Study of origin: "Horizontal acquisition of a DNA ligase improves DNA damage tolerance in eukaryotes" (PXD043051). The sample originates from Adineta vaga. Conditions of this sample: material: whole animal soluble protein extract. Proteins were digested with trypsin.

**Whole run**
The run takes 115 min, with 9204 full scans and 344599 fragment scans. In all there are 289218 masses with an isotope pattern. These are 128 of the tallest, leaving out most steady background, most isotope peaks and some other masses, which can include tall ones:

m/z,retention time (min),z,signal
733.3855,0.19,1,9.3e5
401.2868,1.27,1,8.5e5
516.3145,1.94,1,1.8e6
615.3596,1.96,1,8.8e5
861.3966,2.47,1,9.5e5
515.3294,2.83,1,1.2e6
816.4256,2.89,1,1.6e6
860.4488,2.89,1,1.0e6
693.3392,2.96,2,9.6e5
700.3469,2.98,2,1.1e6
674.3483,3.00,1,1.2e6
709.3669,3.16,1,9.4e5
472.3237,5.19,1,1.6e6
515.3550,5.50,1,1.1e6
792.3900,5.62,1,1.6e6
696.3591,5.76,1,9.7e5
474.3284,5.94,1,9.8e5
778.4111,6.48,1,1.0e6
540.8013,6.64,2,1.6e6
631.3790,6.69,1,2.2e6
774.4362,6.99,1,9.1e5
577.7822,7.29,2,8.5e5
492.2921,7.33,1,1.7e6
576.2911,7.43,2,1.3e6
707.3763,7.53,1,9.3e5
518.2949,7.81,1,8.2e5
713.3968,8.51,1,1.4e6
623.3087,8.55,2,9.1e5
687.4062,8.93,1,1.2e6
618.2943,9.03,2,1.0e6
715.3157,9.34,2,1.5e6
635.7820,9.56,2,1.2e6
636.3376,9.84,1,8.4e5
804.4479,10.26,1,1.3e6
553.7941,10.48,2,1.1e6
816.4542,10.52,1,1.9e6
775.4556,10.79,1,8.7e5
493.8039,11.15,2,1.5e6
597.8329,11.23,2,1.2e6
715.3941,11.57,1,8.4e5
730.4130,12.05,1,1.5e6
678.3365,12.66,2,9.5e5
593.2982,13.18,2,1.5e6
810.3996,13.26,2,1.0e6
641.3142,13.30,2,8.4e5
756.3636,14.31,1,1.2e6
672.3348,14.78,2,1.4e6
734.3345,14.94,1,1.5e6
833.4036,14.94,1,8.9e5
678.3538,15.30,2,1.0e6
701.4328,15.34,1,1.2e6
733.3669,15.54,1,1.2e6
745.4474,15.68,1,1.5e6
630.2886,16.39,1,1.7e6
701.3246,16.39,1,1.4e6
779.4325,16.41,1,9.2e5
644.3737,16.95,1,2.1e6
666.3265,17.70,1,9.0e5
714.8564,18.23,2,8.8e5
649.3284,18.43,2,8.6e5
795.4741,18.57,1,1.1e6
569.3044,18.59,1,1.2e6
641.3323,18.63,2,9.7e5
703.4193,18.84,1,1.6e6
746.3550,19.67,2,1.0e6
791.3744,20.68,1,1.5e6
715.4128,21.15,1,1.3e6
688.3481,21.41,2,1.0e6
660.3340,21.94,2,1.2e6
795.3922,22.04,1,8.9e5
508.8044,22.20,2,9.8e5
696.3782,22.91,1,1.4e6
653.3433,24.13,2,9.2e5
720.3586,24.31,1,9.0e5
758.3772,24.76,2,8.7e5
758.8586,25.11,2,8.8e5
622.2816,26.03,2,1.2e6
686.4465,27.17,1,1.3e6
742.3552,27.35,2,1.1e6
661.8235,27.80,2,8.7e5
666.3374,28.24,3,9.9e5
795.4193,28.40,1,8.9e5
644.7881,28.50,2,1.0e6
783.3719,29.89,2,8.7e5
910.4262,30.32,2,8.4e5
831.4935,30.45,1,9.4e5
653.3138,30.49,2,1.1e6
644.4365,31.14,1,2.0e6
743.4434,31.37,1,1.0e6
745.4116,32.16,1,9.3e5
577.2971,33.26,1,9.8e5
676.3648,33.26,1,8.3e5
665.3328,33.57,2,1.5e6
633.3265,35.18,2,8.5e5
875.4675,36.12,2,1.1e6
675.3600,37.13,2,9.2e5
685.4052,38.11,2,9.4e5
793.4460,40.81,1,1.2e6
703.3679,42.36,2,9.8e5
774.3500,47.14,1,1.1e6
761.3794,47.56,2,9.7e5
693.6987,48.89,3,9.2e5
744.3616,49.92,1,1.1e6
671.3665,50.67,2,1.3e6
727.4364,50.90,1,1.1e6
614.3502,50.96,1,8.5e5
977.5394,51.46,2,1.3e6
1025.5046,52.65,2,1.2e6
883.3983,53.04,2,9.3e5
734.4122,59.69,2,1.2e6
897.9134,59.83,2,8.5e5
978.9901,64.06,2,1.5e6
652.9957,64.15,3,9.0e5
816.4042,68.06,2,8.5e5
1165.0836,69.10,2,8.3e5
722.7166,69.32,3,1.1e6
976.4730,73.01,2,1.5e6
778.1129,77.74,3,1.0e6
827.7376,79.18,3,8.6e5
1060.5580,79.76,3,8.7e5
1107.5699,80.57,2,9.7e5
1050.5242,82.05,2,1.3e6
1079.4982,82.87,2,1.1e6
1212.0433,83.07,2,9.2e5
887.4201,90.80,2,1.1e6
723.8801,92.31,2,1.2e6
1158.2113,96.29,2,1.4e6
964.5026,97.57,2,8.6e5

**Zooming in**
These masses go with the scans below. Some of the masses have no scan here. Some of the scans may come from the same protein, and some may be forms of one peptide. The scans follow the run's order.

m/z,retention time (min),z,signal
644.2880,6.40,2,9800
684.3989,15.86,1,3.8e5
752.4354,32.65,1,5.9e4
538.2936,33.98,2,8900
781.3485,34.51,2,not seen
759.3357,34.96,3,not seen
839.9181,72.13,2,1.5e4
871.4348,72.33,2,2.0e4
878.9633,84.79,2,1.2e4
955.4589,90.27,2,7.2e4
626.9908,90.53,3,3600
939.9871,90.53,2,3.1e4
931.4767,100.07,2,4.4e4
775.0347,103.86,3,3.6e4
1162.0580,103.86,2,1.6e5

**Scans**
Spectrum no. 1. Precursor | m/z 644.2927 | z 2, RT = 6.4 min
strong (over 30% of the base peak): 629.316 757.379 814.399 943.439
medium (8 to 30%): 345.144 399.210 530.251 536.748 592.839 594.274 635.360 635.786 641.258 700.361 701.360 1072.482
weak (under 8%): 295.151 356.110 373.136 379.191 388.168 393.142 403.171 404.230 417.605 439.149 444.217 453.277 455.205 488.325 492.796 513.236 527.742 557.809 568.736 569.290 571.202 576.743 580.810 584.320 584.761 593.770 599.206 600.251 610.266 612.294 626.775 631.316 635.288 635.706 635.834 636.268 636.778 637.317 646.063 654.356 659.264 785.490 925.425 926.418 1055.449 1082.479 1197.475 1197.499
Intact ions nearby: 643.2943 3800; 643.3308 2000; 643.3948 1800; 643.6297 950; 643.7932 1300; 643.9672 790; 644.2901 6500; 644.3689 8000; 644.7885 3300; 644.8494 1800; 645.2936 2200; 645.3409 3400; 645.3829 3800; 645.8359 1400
Best hit: TNEEGGAVMSHR, almost certain, 99%
Protein: Uncharacterized protein (EDS130_LOCUS8850, A0A813YC87, Adineta ricciae)
Peak identities: y8 = 814.40; y9 = 943.44; y7 = 757.38; y5 = 629.32; y4 = 530.25; y10 = 1072.48; b3 = 345.14; y3 = 399.21; y6 = 700.36; y10++ = 536.75; precursor-NH3++ = 635.79; b7-H2O = 641.26; y11++ = 593.77; precursor-H2O++ = 635.29; y10-H2O++ = 527.74; y10-NH3 = 1055.45; y9-NH3 = 926.42; b6-NH3 = 571.20; y2-NH3 = 295.15; internal NEE = 373.14; y9-H2O = 925.43; internal VMSH = 455.21; y5-NH3 = 612.29; y7++ = 379.19; b7 = 659.26; y11-H2O++ = 584.76

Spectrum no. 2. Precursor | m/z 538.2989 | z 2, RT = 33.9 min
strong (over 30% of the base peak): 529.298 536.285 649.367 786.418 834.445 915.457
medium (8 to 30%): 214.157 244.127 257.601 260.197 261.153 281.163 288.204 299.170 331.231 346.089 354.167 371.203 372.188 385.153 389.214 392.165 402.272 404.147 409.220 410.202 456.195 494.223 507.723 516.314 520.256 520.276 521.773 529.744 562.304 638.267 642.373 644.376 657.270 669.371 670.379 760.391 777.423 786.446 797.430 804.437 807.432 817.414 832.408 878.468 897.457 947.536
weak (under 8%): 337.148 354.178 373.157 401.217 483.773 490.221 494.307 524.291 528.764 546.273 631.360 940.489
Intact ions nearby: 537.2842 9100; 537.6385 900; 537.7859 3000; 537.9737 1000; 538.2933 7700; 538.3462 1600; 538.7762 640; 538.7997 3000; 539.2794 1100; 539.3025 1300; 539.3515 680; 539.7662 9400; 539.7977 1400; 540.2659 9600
Best hit: QIGQLFQNK, almost certain, 99%
Protein: Uncharacterized protein (IZO911_LOCUS35746, A0A815G042, Adineta steineri)
Peak identities: y7 = 834.45; y4 = 536.29; precursor-H2O++ = 529.30; y5 = 649.37; b7-H2O = 797.43; b3 = 299.17; b4-H2O = 409.22; b4-NH3 = 410.20; y3 = 389.21; y7-NH3 = 817.41; y8 = 947.54; y6-NH3 = 760.39; y3-NH3 = 372.19; b6-H2O = 669.37; y6 = 777.42; a2 = 214.16; y2 = 261.15; y3-H2O = 371.20; y2-NH3 = 244.13; b3-H2O = 281.16

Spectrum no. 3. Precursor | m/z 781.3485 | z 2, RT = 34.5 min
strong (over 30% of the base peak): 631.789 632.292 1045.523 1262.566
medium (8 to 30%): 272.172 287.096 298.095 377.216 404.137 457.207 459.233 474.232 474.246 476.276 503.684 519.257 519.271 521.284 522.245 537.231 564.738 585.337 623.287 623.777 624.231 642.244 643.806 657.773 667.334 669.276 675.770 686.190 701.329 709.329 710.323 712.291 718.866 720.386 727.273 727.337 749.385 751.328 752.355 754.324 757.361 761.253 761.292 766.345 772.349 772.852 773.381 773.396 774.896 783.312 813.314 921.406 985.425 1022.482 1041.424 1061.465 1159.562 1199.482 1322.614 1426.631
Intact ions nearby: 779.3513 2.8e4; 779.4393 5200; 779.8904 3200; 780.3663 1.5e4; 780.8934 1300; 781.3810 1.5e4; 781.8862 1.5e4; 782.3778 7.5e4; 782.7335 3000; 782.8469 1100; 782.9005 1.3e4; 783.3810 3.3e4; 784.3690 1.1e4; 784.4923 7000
Best hit: HC(cam)GWTGNVETSWK, about even, 60%
Protein: Uncharacterized protein (EDS130_LOCUS8850, A0A813YC87, Adineta ricciae), if the peptide is right
Peak identities: b2 = 298.10; b5 = 642.24; y6 = 749.39; b5-H2O = 624.23; b7 = 813.31; precursor-H2O++ = 772.35; b9 = 1041.42

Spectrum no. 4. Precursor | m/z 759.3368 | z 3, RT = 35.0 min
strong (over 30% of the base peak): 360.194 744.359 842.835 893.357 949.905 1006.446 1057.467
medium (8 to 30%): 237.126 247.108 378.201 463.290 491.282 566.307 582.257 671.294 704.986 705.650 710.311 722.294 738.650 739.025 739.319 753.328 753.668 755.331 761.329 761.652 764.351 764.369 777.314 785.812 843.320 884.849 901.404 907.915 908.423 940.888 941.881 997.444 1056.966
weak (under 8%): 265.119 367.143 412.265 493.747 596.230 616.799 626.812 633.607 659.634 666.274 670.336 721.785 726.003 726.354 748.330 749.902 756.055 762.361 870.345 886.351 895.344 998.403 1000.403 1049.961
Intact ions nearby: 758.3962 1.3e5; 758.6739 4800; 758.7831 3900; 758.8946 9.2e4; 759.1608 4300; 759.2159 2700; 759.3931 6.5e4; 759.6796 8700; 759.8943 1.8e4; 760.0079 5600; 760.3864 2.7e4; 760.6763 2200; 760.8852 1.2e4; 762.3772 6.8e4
Best hit: YTLLTNQHC(cam)FQC(cam)QSC(cam)TSK, almost certain, 99%
Protein: CTCHY-type domain-containing protein (EDS130_LOCUS14283, A0A814FZ45, Adineta ricciae)
Peak identities: y14++ = 893.36; y16++ = 1006.45; y15++ = 949.91; b3-H2O = 360.19; y13++ = 842.84; y17++ isotope = 1057.47; precursor-NH3+++ = 753.67; y17++ = 1056.97; a2 = 237.13; b3 = 378.20; y16+++ = 671.29; y6 = 710.31; y14-NH3++ = 884.85; precursor-H2O+++ = 753.33; y15-H2O++ = 940.89; b4 = 491.28; y16-H2O++ = 997.44; a4 = 463.29; y12++ = 785.81; y5 = 582.26; b2-H2O = 247.11; y11++ = 721.79; b2 = 265.12; y7 = 870.35; y15+++ = 633.61; y8 = 998.40

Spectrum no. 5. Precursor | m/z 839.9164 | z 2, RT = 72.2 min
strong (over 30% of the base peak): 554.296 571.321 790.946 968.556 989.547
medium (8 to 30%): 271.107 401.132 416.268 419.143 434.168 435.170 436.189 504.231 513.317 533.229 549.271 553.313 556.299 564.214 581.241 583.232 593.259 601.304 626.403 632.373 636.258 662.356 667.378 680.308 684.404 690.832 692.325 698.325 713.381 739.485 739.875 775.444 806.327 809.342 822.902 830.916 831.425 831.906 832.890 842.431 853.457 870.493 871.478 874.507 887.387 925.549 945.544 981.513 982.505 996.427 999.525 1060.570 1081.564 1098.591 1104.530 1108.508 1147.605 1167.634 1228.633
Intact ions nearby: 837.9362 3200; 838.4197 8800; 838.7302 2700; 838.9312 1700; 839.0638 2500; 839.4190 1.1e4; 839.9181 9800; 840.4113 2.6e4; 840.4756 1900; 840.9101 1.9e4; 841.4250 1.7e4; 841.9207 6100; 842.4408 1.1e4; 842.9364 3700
Best hit: TSDDLSDAVILIC(cam)EK, almost certain, 99%
Protein: Uncharacterized protein (EDS130_LOCUS8850, A0A813YC87, Adineta ricciae)
Peak identities: y6 = 775.44; y4 = 549.27; y5 = 662.36; b4 = 419.14; y7 = 874.51; y9 = 1060.57; y3 = 436.19; y10 = 1147.61; b4-H2O = 401.13; precursor-H2O++ = 830.92; y8 = 945.54

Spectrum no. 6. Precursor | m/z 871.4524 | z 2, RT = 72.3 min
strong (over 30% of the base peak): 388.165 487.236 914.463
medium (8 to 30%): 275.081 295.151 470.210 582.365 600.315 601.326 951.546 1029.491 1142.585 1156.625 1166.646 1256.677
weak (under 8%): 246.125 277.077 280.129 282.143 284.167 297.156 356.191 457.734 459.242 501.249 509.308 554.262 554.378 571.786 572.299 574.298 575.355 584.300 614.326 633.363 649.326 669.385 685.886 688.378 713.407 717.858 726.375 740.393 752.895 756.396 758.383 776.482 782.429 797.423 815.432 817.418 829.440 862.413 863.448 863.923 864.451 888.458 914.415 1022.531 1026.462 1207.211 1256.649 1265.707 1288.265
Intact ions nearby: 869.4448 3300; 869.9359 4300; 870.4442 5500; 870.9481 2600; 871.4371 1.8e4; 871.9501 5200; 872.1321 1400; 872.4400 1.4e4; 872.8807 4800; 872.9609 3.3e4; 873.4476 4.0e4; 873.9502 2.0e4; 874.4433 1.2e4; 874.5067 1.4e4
Best hit: NC(cam)LVIIDPPFGGFHR, highly likely, 90%
Peak identities: y8 = 914.46; b3 = 388.17; b4 = 487.24; b2 = 275.08; y9 = 1029.49; b5 = 600.32; y10 = 1142.59; b4-NH3 = 470.21; y2-NH3 = 295.15; b6 = 713.41; y3 = 459.24; y8++ = 457.73; b9 = 1022.53; y10++ = 571.79; y7 = 817.42

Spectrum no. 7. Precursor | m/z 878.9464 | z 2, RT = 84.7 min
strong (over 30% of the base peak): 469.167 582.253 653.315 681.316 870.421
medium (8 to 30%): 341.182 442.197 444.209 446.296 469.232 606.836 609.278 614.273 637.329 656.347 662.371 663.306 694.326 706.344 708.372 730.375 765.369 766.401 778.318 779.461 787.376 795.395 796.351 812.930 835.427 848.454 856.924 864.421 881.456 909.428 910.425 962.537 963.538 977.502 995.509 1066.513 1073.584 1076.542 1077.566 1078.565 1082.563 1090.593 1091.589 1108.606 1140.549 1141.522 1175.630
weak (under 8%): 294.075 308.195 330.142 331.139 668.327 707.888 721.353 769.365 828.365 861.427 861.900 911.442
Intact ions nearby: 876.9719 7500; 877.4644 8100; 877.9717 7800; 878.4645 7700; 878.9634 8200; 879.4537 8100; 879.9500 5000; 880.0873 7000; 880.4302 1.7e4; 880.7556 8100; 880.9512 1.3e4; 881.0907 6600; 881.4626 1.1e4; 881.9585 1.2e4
Best hit: none found

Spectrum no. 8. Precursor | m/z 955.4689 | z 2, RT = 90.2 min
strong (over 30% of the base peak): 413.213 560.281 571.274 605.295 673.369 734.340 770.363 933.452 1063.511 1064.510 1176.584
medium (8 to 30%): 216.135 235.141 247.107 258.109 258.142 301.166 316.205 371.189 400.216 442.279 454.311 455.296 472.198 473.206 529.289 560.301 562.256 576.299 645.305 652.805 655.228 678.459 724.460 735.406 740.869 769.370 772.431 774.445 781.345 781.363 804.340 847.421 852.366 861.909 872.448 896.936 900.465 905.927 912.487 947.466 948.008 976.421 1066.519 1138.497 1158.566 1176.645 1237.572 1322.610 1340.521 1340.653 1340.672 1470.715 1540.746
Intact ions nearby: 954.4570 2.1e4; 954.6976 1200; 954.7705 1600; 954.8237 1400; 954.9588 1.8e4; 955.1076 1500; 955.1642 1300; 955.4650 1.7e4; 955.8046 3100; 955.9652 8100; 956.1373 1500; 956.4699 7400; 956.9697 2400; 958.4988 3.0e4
Best hit: VAEAAEYLMC(cam)VLFEHK, almost certain, 99%
Protein: Uncharacterized protein (EDS130_LOCUS8850, A0A813YC87, Adineta ricciae)
Peak identities: y4 = 560.28; y5 = 673.37; y8 isotope = 1064.51; y12++ = 770.36; b6 = 571.27; y8 = 1063.51; b7 = 734.34; y9 = 1176.58; y3 = 413.21; b8 = 847.42; b10 = 1138.50; y15-H2O++ = 896.94; y14-NH3++ = 861.91; y15++ = 905.93; b11 = 1237.57; y6 = 772.43; y10-NH3 = 1322.61; y9-H2O = 1158.57; b4 = 371.19

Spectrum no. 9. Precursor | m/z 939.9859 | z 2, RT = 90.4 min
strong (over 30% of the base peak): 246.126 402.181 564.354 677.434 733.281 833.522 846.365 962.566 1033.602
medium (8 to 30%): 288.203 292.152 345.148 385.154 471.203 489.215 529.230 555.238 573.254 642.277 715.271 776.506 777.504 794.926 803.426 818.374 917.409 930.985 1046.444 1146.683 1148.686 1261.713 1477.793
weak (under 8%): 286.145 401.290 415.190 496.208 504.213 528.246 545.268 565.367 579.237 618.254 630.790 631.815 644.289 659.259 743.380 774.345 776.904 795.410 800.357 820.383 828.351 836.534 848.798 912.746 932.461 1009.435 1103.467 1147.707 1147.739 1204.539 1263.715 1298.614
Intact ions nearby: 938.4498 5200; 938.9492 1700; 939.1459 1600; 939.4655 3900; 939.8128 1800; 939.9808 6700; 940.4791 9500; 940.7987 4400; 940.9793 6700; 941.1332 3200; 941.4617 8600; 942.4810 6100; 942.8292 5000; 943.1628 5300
Best hit: C(cam)IQSEDIAEGVLYIIR, almost certain, 99%
Protein: Uncharacterized protein (IZO911_LOCUS35746, A0A815G042, Adineta steineri)
Peak identities: y9 = 1033.60; y8 = 962.57; y7 = 833.52; b3 = 402.18; b7 = 846.37; b6 = 733.28; a2 = 246.13; y5 = 677.43; y4 = 564.35; y14++ = 803.43; precursor-H2O++ = 930.99; y11 = 1261.71; y13 = 1477.79; b6-H2O = 715.27; b8 = 917.41; b4-H2O = 471.20; y2 = 288.20; y10 = 1146.68; b3-NH3 = 385.15; a7 = 818.37; b4 = 489.22; y6 = 776.51; b9 = 1046.44; y3 = 401.29; b7-H2O = 828.35; b10 = 1103.47; b5 = 618.25

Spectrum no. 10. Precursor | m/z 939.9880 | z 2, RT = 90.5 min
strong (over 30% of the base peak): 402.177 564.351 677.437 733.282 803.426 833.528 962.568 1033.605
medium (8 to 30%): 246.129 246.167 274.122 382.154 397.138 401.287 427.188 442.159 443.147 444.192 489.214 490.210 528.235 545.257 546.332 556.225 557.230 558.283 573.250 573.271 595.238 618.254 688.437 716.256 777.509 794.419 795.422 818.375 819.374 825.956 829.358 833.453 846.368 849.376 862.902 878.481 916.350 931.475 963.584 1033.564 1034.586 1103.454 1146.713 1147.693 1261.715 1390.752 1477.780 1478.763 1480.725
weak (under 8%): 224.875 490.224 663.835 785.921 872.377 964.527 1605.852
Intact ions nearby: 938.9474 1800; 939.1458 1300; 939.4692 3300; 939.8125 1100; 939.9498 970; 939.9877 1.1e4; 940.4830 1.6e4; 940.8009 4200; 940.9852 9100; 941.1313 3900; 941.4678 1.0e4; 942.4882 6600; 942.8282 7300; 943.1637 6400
Same precursor as scan 9 and at about the same time. Recurring here: scan 9's y4, y5, y7, y8, y9, y11, y13 and y14++.
Best hit: C(cam)IQSEDIAEGVLYIIR, almost certain, 99%
Protein: Uncharacterized protein (IZO911_LOCUS35746, A0A815G042, Adineta steineri)
Peak identities: y5 = 677.44; y9 = 1033.61; y4 = 564.35; b3 = 402.18; y8 = 962.57; y7 = 833.53; b6 = 733.28; y14++ = 803.43; b2 = 274.12; a2 = 246.13; y11 = 1261.72; y3 = 401.29; b4 = 489.21; y12 = 1390.75; precursor-NH3++ = 931.48; y14-H2O++ = 794.42; b5 = 618.25; b6-NH3 = 716.26; b7 = 846.37; y13 = 1477.78; a7 isotope = 819.37; a7 = 818.38; y14 = 1605.85

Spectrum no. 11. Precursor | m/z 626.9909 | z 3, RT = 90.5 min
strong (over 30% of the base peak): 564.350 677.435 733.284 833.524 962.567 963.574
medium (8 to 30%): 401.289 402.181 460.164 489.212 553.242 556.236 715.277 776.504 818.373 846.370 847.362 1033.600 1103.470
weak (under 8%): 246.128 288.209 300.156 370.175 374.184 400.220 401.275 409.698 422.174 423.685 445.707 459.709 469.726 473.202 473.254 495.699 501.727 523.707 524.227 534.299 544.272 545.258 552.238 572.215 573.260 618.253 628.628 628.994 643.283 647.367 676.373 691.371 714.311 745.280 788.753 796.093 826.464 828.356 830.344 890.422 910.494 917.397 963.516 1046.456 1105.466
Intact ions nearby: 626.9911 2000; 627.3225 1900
The same neutral mass as scan 9, at another charge and at about the same time. Shared peaks include scan 9's b10, y3, y4, y5, y6, y7, y8 and y9.
Best hit: C(cam)IQSEDIAEGVLYIIR, almost certain, 99%
Protein: Uncharacterized protein (IZO911_LOCUS35746, A0A815G042, Adineta steineri)
Peak identities: y5 = 677.44; y7 = 833.52; b6 = 733.28; y4 = 564.35; y8 isotope = 963.57; y8 = 962.57; b7 = 846.37; y6 = 776.50; y9 = 1033.60; b10 = 1103.47; y3 = 401.29; internal QSED = 460.16; b6-H2O = 715.28; a7 = 818.37; b3 = 402.18; b4 = 489.21; b8 = 917.40; b7-H2O = 828.36; a2 = 246.13; b5 = 618.25; internal DIA = 300.16; b9 = 1046.46; a3 = 374.18

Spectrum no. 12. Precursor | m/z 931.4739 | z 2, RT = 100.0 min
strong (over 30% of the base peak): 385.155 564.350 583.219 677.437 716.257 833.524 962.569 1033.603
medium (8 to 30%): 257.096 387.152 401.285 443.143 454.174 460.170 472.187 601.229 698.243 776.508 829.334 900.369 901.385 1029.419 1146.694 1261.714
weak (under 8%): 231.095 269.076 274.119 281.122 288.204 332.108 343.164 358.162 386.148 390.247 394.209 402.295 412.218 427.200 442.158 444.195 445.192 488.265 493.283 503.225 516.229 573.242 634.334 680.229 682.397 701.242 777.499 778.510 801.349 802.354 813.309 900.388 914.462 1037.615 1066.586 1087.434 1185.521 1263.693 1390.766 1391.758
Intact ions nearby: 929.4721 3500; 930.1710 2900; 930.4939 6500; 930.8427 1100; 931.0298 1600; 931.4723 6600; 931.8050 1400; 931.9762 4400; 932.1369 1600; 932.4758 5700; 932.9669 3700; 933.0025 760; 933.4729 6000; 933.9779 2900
Against scan 11, the neutral mass is about 17.02 Da lighter. The peaks in common include scan 11's y3, y4, y5, y6, y7, y8 and y9. Shifted by that mass: that scan's b3 to 385.16, b4 to 472.19, b5 to 601.23, b6 to 716.26, b7 to 829.33.
Best hit: C(pyrocam)IQSEDIAEGVLYIIR, more likely than not, 75%
Protein: Uncharacterized protein (IZO911_LOCUS35746, A0A815G042, Adineta steineri), if the peptide is right
Peak identities: y7 = 833.52; y9 = 1033.60; b6 = 716.26; y8 = 962.57; b3 = 385.16; y4 = 564.35; y5 = 677.44; b5-H2O = 583.22; b5 = 601.23; b7 = 829.33; b4 = 472.19; b4-H2O = 454.17; y11 = 1261.71; y10 = 1146.69; y3 = 401.29; b6-H2O = 698.24; internal QSED = 460.17; b9 = 1029.42; b2 = 257.10; y6 = 776.51; b8 = 900.37; internal SED = 332.11; y12 isotope = 1391.76; y2 = 288.20; internal SEDI = 445.19; y12 = 1390.77; a7 = 801.35; b11 = 1185.52; internal EDI = 358.16; a4 = 444.20

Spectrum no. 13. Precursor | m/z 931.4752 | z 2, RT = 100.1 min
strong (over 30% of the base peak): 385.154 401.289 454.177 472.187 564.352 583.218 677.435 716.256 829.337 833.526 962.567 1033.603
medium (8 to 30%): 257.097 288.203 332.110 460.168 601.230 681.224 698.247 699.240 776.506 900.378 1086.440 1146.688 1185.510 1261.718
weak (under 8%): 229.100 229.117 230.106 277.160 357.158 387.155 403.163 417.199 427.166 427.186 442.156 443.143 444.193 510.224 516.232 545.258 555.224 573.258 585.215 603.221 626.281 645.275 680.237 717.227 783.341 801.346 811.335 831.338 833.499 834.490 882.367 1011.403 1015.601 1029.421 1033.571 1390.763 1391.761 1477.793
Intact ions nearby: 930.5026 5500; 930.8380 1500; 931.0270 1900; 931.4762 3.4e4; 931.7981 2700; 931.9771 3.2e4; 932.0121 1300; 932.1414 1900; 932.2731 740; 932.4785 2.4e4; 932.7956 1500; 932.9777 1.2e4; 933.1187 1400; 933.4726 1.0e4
Against scan 11, the neutral mass is about 17.02 Da lighter. Shared peaks include that scan's y3, y4, y5, y6, y7, y8 and y9. Moved by the same mass: scan 11's b4 to 472.19, b5 to 601.23, b6 to 716.26, b7 to 829.34, b8 to 900.38.
Best hit: C(pyrocam)IQSEDIAEGVLYIIR, more likely than not, 75%
Protein: Uncharacterized protein (IZO911_LOCUS35746, A0A815G042, Adineta steineri), if the peptide is right
Peak identities: y9 = 1033.60; b6 = 716.26; y7 = 833.53; b3 = 385.15; y8 = 962.57; y5 = 677.44; y4 = 564.35; b5-H2O = 583.22; b4 = 472.19; b4-H2O = 454.18; b7 = 829.34; y3 = 401.29; b5 = 601.23; y11 = 1261.72; b6-H2O = 698.25; y10 = 1146.69; internal QSED = 460.17; y6 = 776.51; b8 = 900.38; y2 = 288.20; internal SED = 332.11; b11 = 1185.51; b10 = 1086.44; b2 = 257.10; a4 = 444.19; b9 = 1029.42; a3 = 357.16; y9-H2O = 1015.60; y13 = 1477.79; y12 isotope = 1391.76; b7-H2O = 811.34; a2 = 229.10; b8-H2O = 882.37; internal DI = 229.12; b9-H2O = 1011.40; y12 = 1390.76; a7 = 801.35

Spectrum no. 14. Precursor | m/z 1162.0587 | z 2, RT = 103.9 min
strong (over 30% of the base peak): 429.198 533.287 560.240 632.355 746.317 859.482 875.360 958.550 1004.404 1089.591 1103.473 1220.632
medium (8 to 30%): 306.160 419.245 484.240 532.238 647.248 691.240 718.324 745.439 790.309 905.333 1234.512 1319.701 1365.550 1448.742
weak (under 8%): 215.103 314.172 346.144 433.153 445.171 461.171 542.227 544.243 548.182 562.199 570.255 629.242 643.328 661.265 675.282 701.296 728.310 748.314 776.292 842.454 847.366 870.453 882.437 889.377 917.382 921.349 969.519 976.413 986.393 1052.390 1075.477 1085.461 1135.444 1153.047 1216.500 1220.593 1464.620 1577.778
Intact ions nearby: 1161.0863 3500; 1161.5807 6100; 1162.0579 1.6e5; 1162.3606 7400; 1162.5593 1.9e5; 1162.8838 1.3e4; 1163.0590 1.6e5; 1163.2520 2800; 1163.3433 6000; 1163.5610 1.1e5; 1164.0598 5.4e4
Best hit: DVVDMWEEVM(ox)N(deam)VNLVNLMR, highly likely, 90%
Protein: Uncharacterized protein (IZO911_LOCUS35746, A0A815G042, Adineta steineri)
Peak identities: y7 = 859.48; y4 = 533.29; y8 = 958.55; b9 = 1103.47; b5 = 560.24; b8 = 1004.40; y5 = 632.36; b4 = 429.20; b6 = 746.32; b7 = 875.36; y6 = 745.44; a6 = 718.32; y3 = 419.25; y2 = 306.16; b11 = 1365.55; y13 = 1577.78; b8-H2O = 986.39; internal WEEV = 544.24; b9-H2O = 1085.46; a7 = 847.37; a9 = 1075.48; precursor-H2O++ = 1153.05; a8 = 976.41; y7-NH3 = 842.45; b6-H2O = 728.31; b3 = 314.17; b2 = 215.10; internal VDM = 346.14; internal DMWE = 562.20; internal DMW = 433.15; y14++ = 882.44; b5-H2O = 542.23; internal WEE = 445.17

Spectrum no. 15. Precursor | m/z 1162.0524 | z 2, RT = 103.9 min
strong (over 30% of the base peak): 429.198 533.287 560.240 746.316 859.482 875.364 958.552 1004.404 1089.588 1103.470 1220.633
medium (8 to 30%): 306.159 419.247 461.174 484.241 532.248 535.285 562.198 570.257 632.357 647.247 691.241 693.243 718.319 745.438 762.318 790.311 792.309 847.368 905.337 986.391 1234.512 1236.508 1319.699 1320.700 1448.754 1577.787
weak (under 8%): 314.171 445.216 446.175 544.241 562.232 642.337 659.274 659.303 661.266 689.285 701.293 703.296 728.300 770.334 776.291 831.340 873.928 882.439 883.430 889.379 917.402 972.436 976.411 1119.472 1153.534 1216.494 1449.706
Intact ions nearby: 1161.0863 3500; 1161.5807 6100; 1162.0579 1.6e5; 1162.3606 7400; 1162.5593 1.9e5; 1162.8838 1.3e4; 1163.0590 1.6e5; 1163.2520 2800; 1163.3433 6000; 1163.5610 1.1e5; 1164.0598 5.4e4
The same precursor as scan 14 and at about the same time. Recurring here: that scan's y3, y4, y5, y6, y7, y8, y13 and y14++.
Best hit: DVVDMWEEVM(ox)N(deam)VNLVNLMR, almost certain, 99%
Protein: Uncharacterized protein (IZO911_LOCUS35746, A0A815G042, Adineta steineri)
Peak identities: y7 = 859.48; y4 = 533.29; b6 = 746.32; y8 = 958.55; y10 = 1220.63; b9 = 1103.47; b4 = 429.20; b5 = 560.24; b8 = 1004.40; b7 = 875.36; y6 = 745.44; y5 = 632.36; y11 isotope = 1320.70; y11 = 1319.70; y3 = 419.25; y13 = 1577.79; internal DMWE = 562.20; b8-H2O = 986.39; a5 = 532.25; a7 = 847.37; y2 = 306.16; internal WEEV = 544.24; a8 = 976.41; b3 = 314.17; b6-H2O = 728.30; y14++ = 882.44; y14-NH3++ = 873.93; precursor-NH3++ = 1153.53

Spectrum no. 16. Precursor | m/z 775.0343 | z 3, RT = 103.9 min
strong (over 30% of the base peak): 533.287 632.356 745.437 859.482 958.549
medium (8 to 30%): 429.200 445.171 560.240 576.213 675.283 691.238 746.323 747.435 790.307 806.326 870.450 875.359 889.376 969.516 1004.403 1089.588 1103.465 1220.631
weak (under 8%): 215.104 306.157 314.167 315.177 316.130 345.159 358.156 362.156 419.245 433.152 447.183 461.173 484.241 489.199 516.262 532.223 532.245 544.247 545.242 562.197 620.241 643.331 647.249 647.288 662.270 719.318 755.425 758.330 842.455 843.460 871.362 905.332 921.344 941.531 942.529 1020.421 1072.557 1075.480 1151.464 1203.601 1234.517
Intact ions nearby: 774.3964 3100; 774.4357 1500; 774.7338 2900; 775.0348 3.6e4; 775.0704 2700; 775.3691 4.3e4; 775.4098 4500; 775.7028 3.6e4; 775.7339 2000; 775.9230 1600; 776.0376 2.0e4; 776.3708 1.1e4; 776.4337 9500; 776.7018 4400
The same neutral mass as scan 15, in a different charge state and at about the same time. The peaks in common include scan 15's y2, y3, y4, y5, y6, y7, y8 and y10.
Best hit: DVVDMWEEVM(ox)N(deam)VNLVNLMR, more likely than not, 75% / DVVDMWEEVM(ox)NVNLVNLMR as its M+1 isotope, less likely, 25%
A deamidated peptide is hard to tell from a heavier isotope of the unmodified one.
Protein: Uncharacterized protein (IZO911_LOCUS35746, A0A815G042, Adineta steineri)
Peak identities, assuming the first: y7 = 859.48; y5 = 632.36; y4 = 533.29; y8 = 958.55; y6 = 745.44; b9 = 1103.47; b8 = 1004.40; b4 = 429.20; b7 = 875.36; b5 = 560.24; b6 = 746.32; y10 = 1220.63; internal WEE = 445.17; internal MWEE = 576.21; y4-NH3 = 516.26; y7-NH3 isotope = 843.46; internal DMWE = 562.20; y7-NH3 = 842.46; b2 = 215.10; y3 = 419.25; y2 = 306.16; internal DMW = 433.15; b3 = 314.17; y10-NH3 = 1203.60; internal WE = 316.13; a5 = 532.25; y8-NH3 = 941.53; a9 = 1075.48; internal VDMW = 532.22

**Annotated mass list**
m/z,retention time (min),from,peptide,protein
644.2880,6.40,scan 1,TNEEGGAVMSHR,Uncharacterized protein (A0A813YC87)
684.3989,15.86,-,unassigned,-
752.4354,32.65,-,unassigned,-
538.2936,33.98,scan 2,QIGQLFQNK,Uncharacterized protein (A0A815G042)
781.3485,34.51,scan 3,HC(cam)GWTGNVETSWK (uncertain),"Uncharacterized protein (A0A813YC87), if the peptide is right"
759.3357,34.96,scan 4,YTLLTNQHC(cam)FQC(cam)QSC(cam)TSK,CTCHY-type domain-containing protein (A0A814FZ45)
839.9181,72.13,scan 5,TSDDLSDAVILIC(cam)EK,Uncharacterized protein (A0A813YC87)
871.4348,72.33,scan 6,NC(cam)LVIIDPPFGGFHR,-
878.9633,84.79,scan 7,unassigned,-
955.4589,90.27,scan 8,VAEAAEYLMC(cam)VLFEHK,Uncharacterized protein (A0A813YC87)
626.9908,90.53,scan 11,C(cam)IQSEDIAEGVLYIIR,Uncharacterized protein (A0A815G042)
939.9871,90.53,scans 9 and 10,C(cam)IQSEDIAEGVLYIIR,Uncharacterized protein (A0A815G042)
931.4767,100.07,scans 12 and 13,C(pyrocam)IQSEDIAEGVLYIIR (uncertain),"Uncharacterized protein (A0A815G042), if the peptide is right"
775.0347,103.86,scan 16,DVVDMWEEVM(ox)N(deam)VNLVNLMR (uncertain),Uncharacterized protein (A0A815G042)
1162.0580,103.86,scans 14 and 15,DVVDMWEEVM(ox)N(deam)VNLVNLMR,Uncharacterized protein (A0A815G042)

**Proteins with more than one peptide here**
- Scans 1, 5 and 8: 3 peptides of Uncharacterized protein (EDS130_LOCUS8850, A0A813YC87, Adineta ricciae). These scans cover residues 1091-1102, 1640-1654 and 1776-1791 of its 2356 residues. Scan 3 may belong here too.
- Scans 2, 9, 10, 11, 14, 15 and 16: 3 peptides of Uncharacterized protein (IZO911_LOCUS35746, A0A815G042, Adineta steineri). These scans cover residues 83-91, 118-136 and 221-236 of its 257 residues. Scans 12 and 13 may belong here too.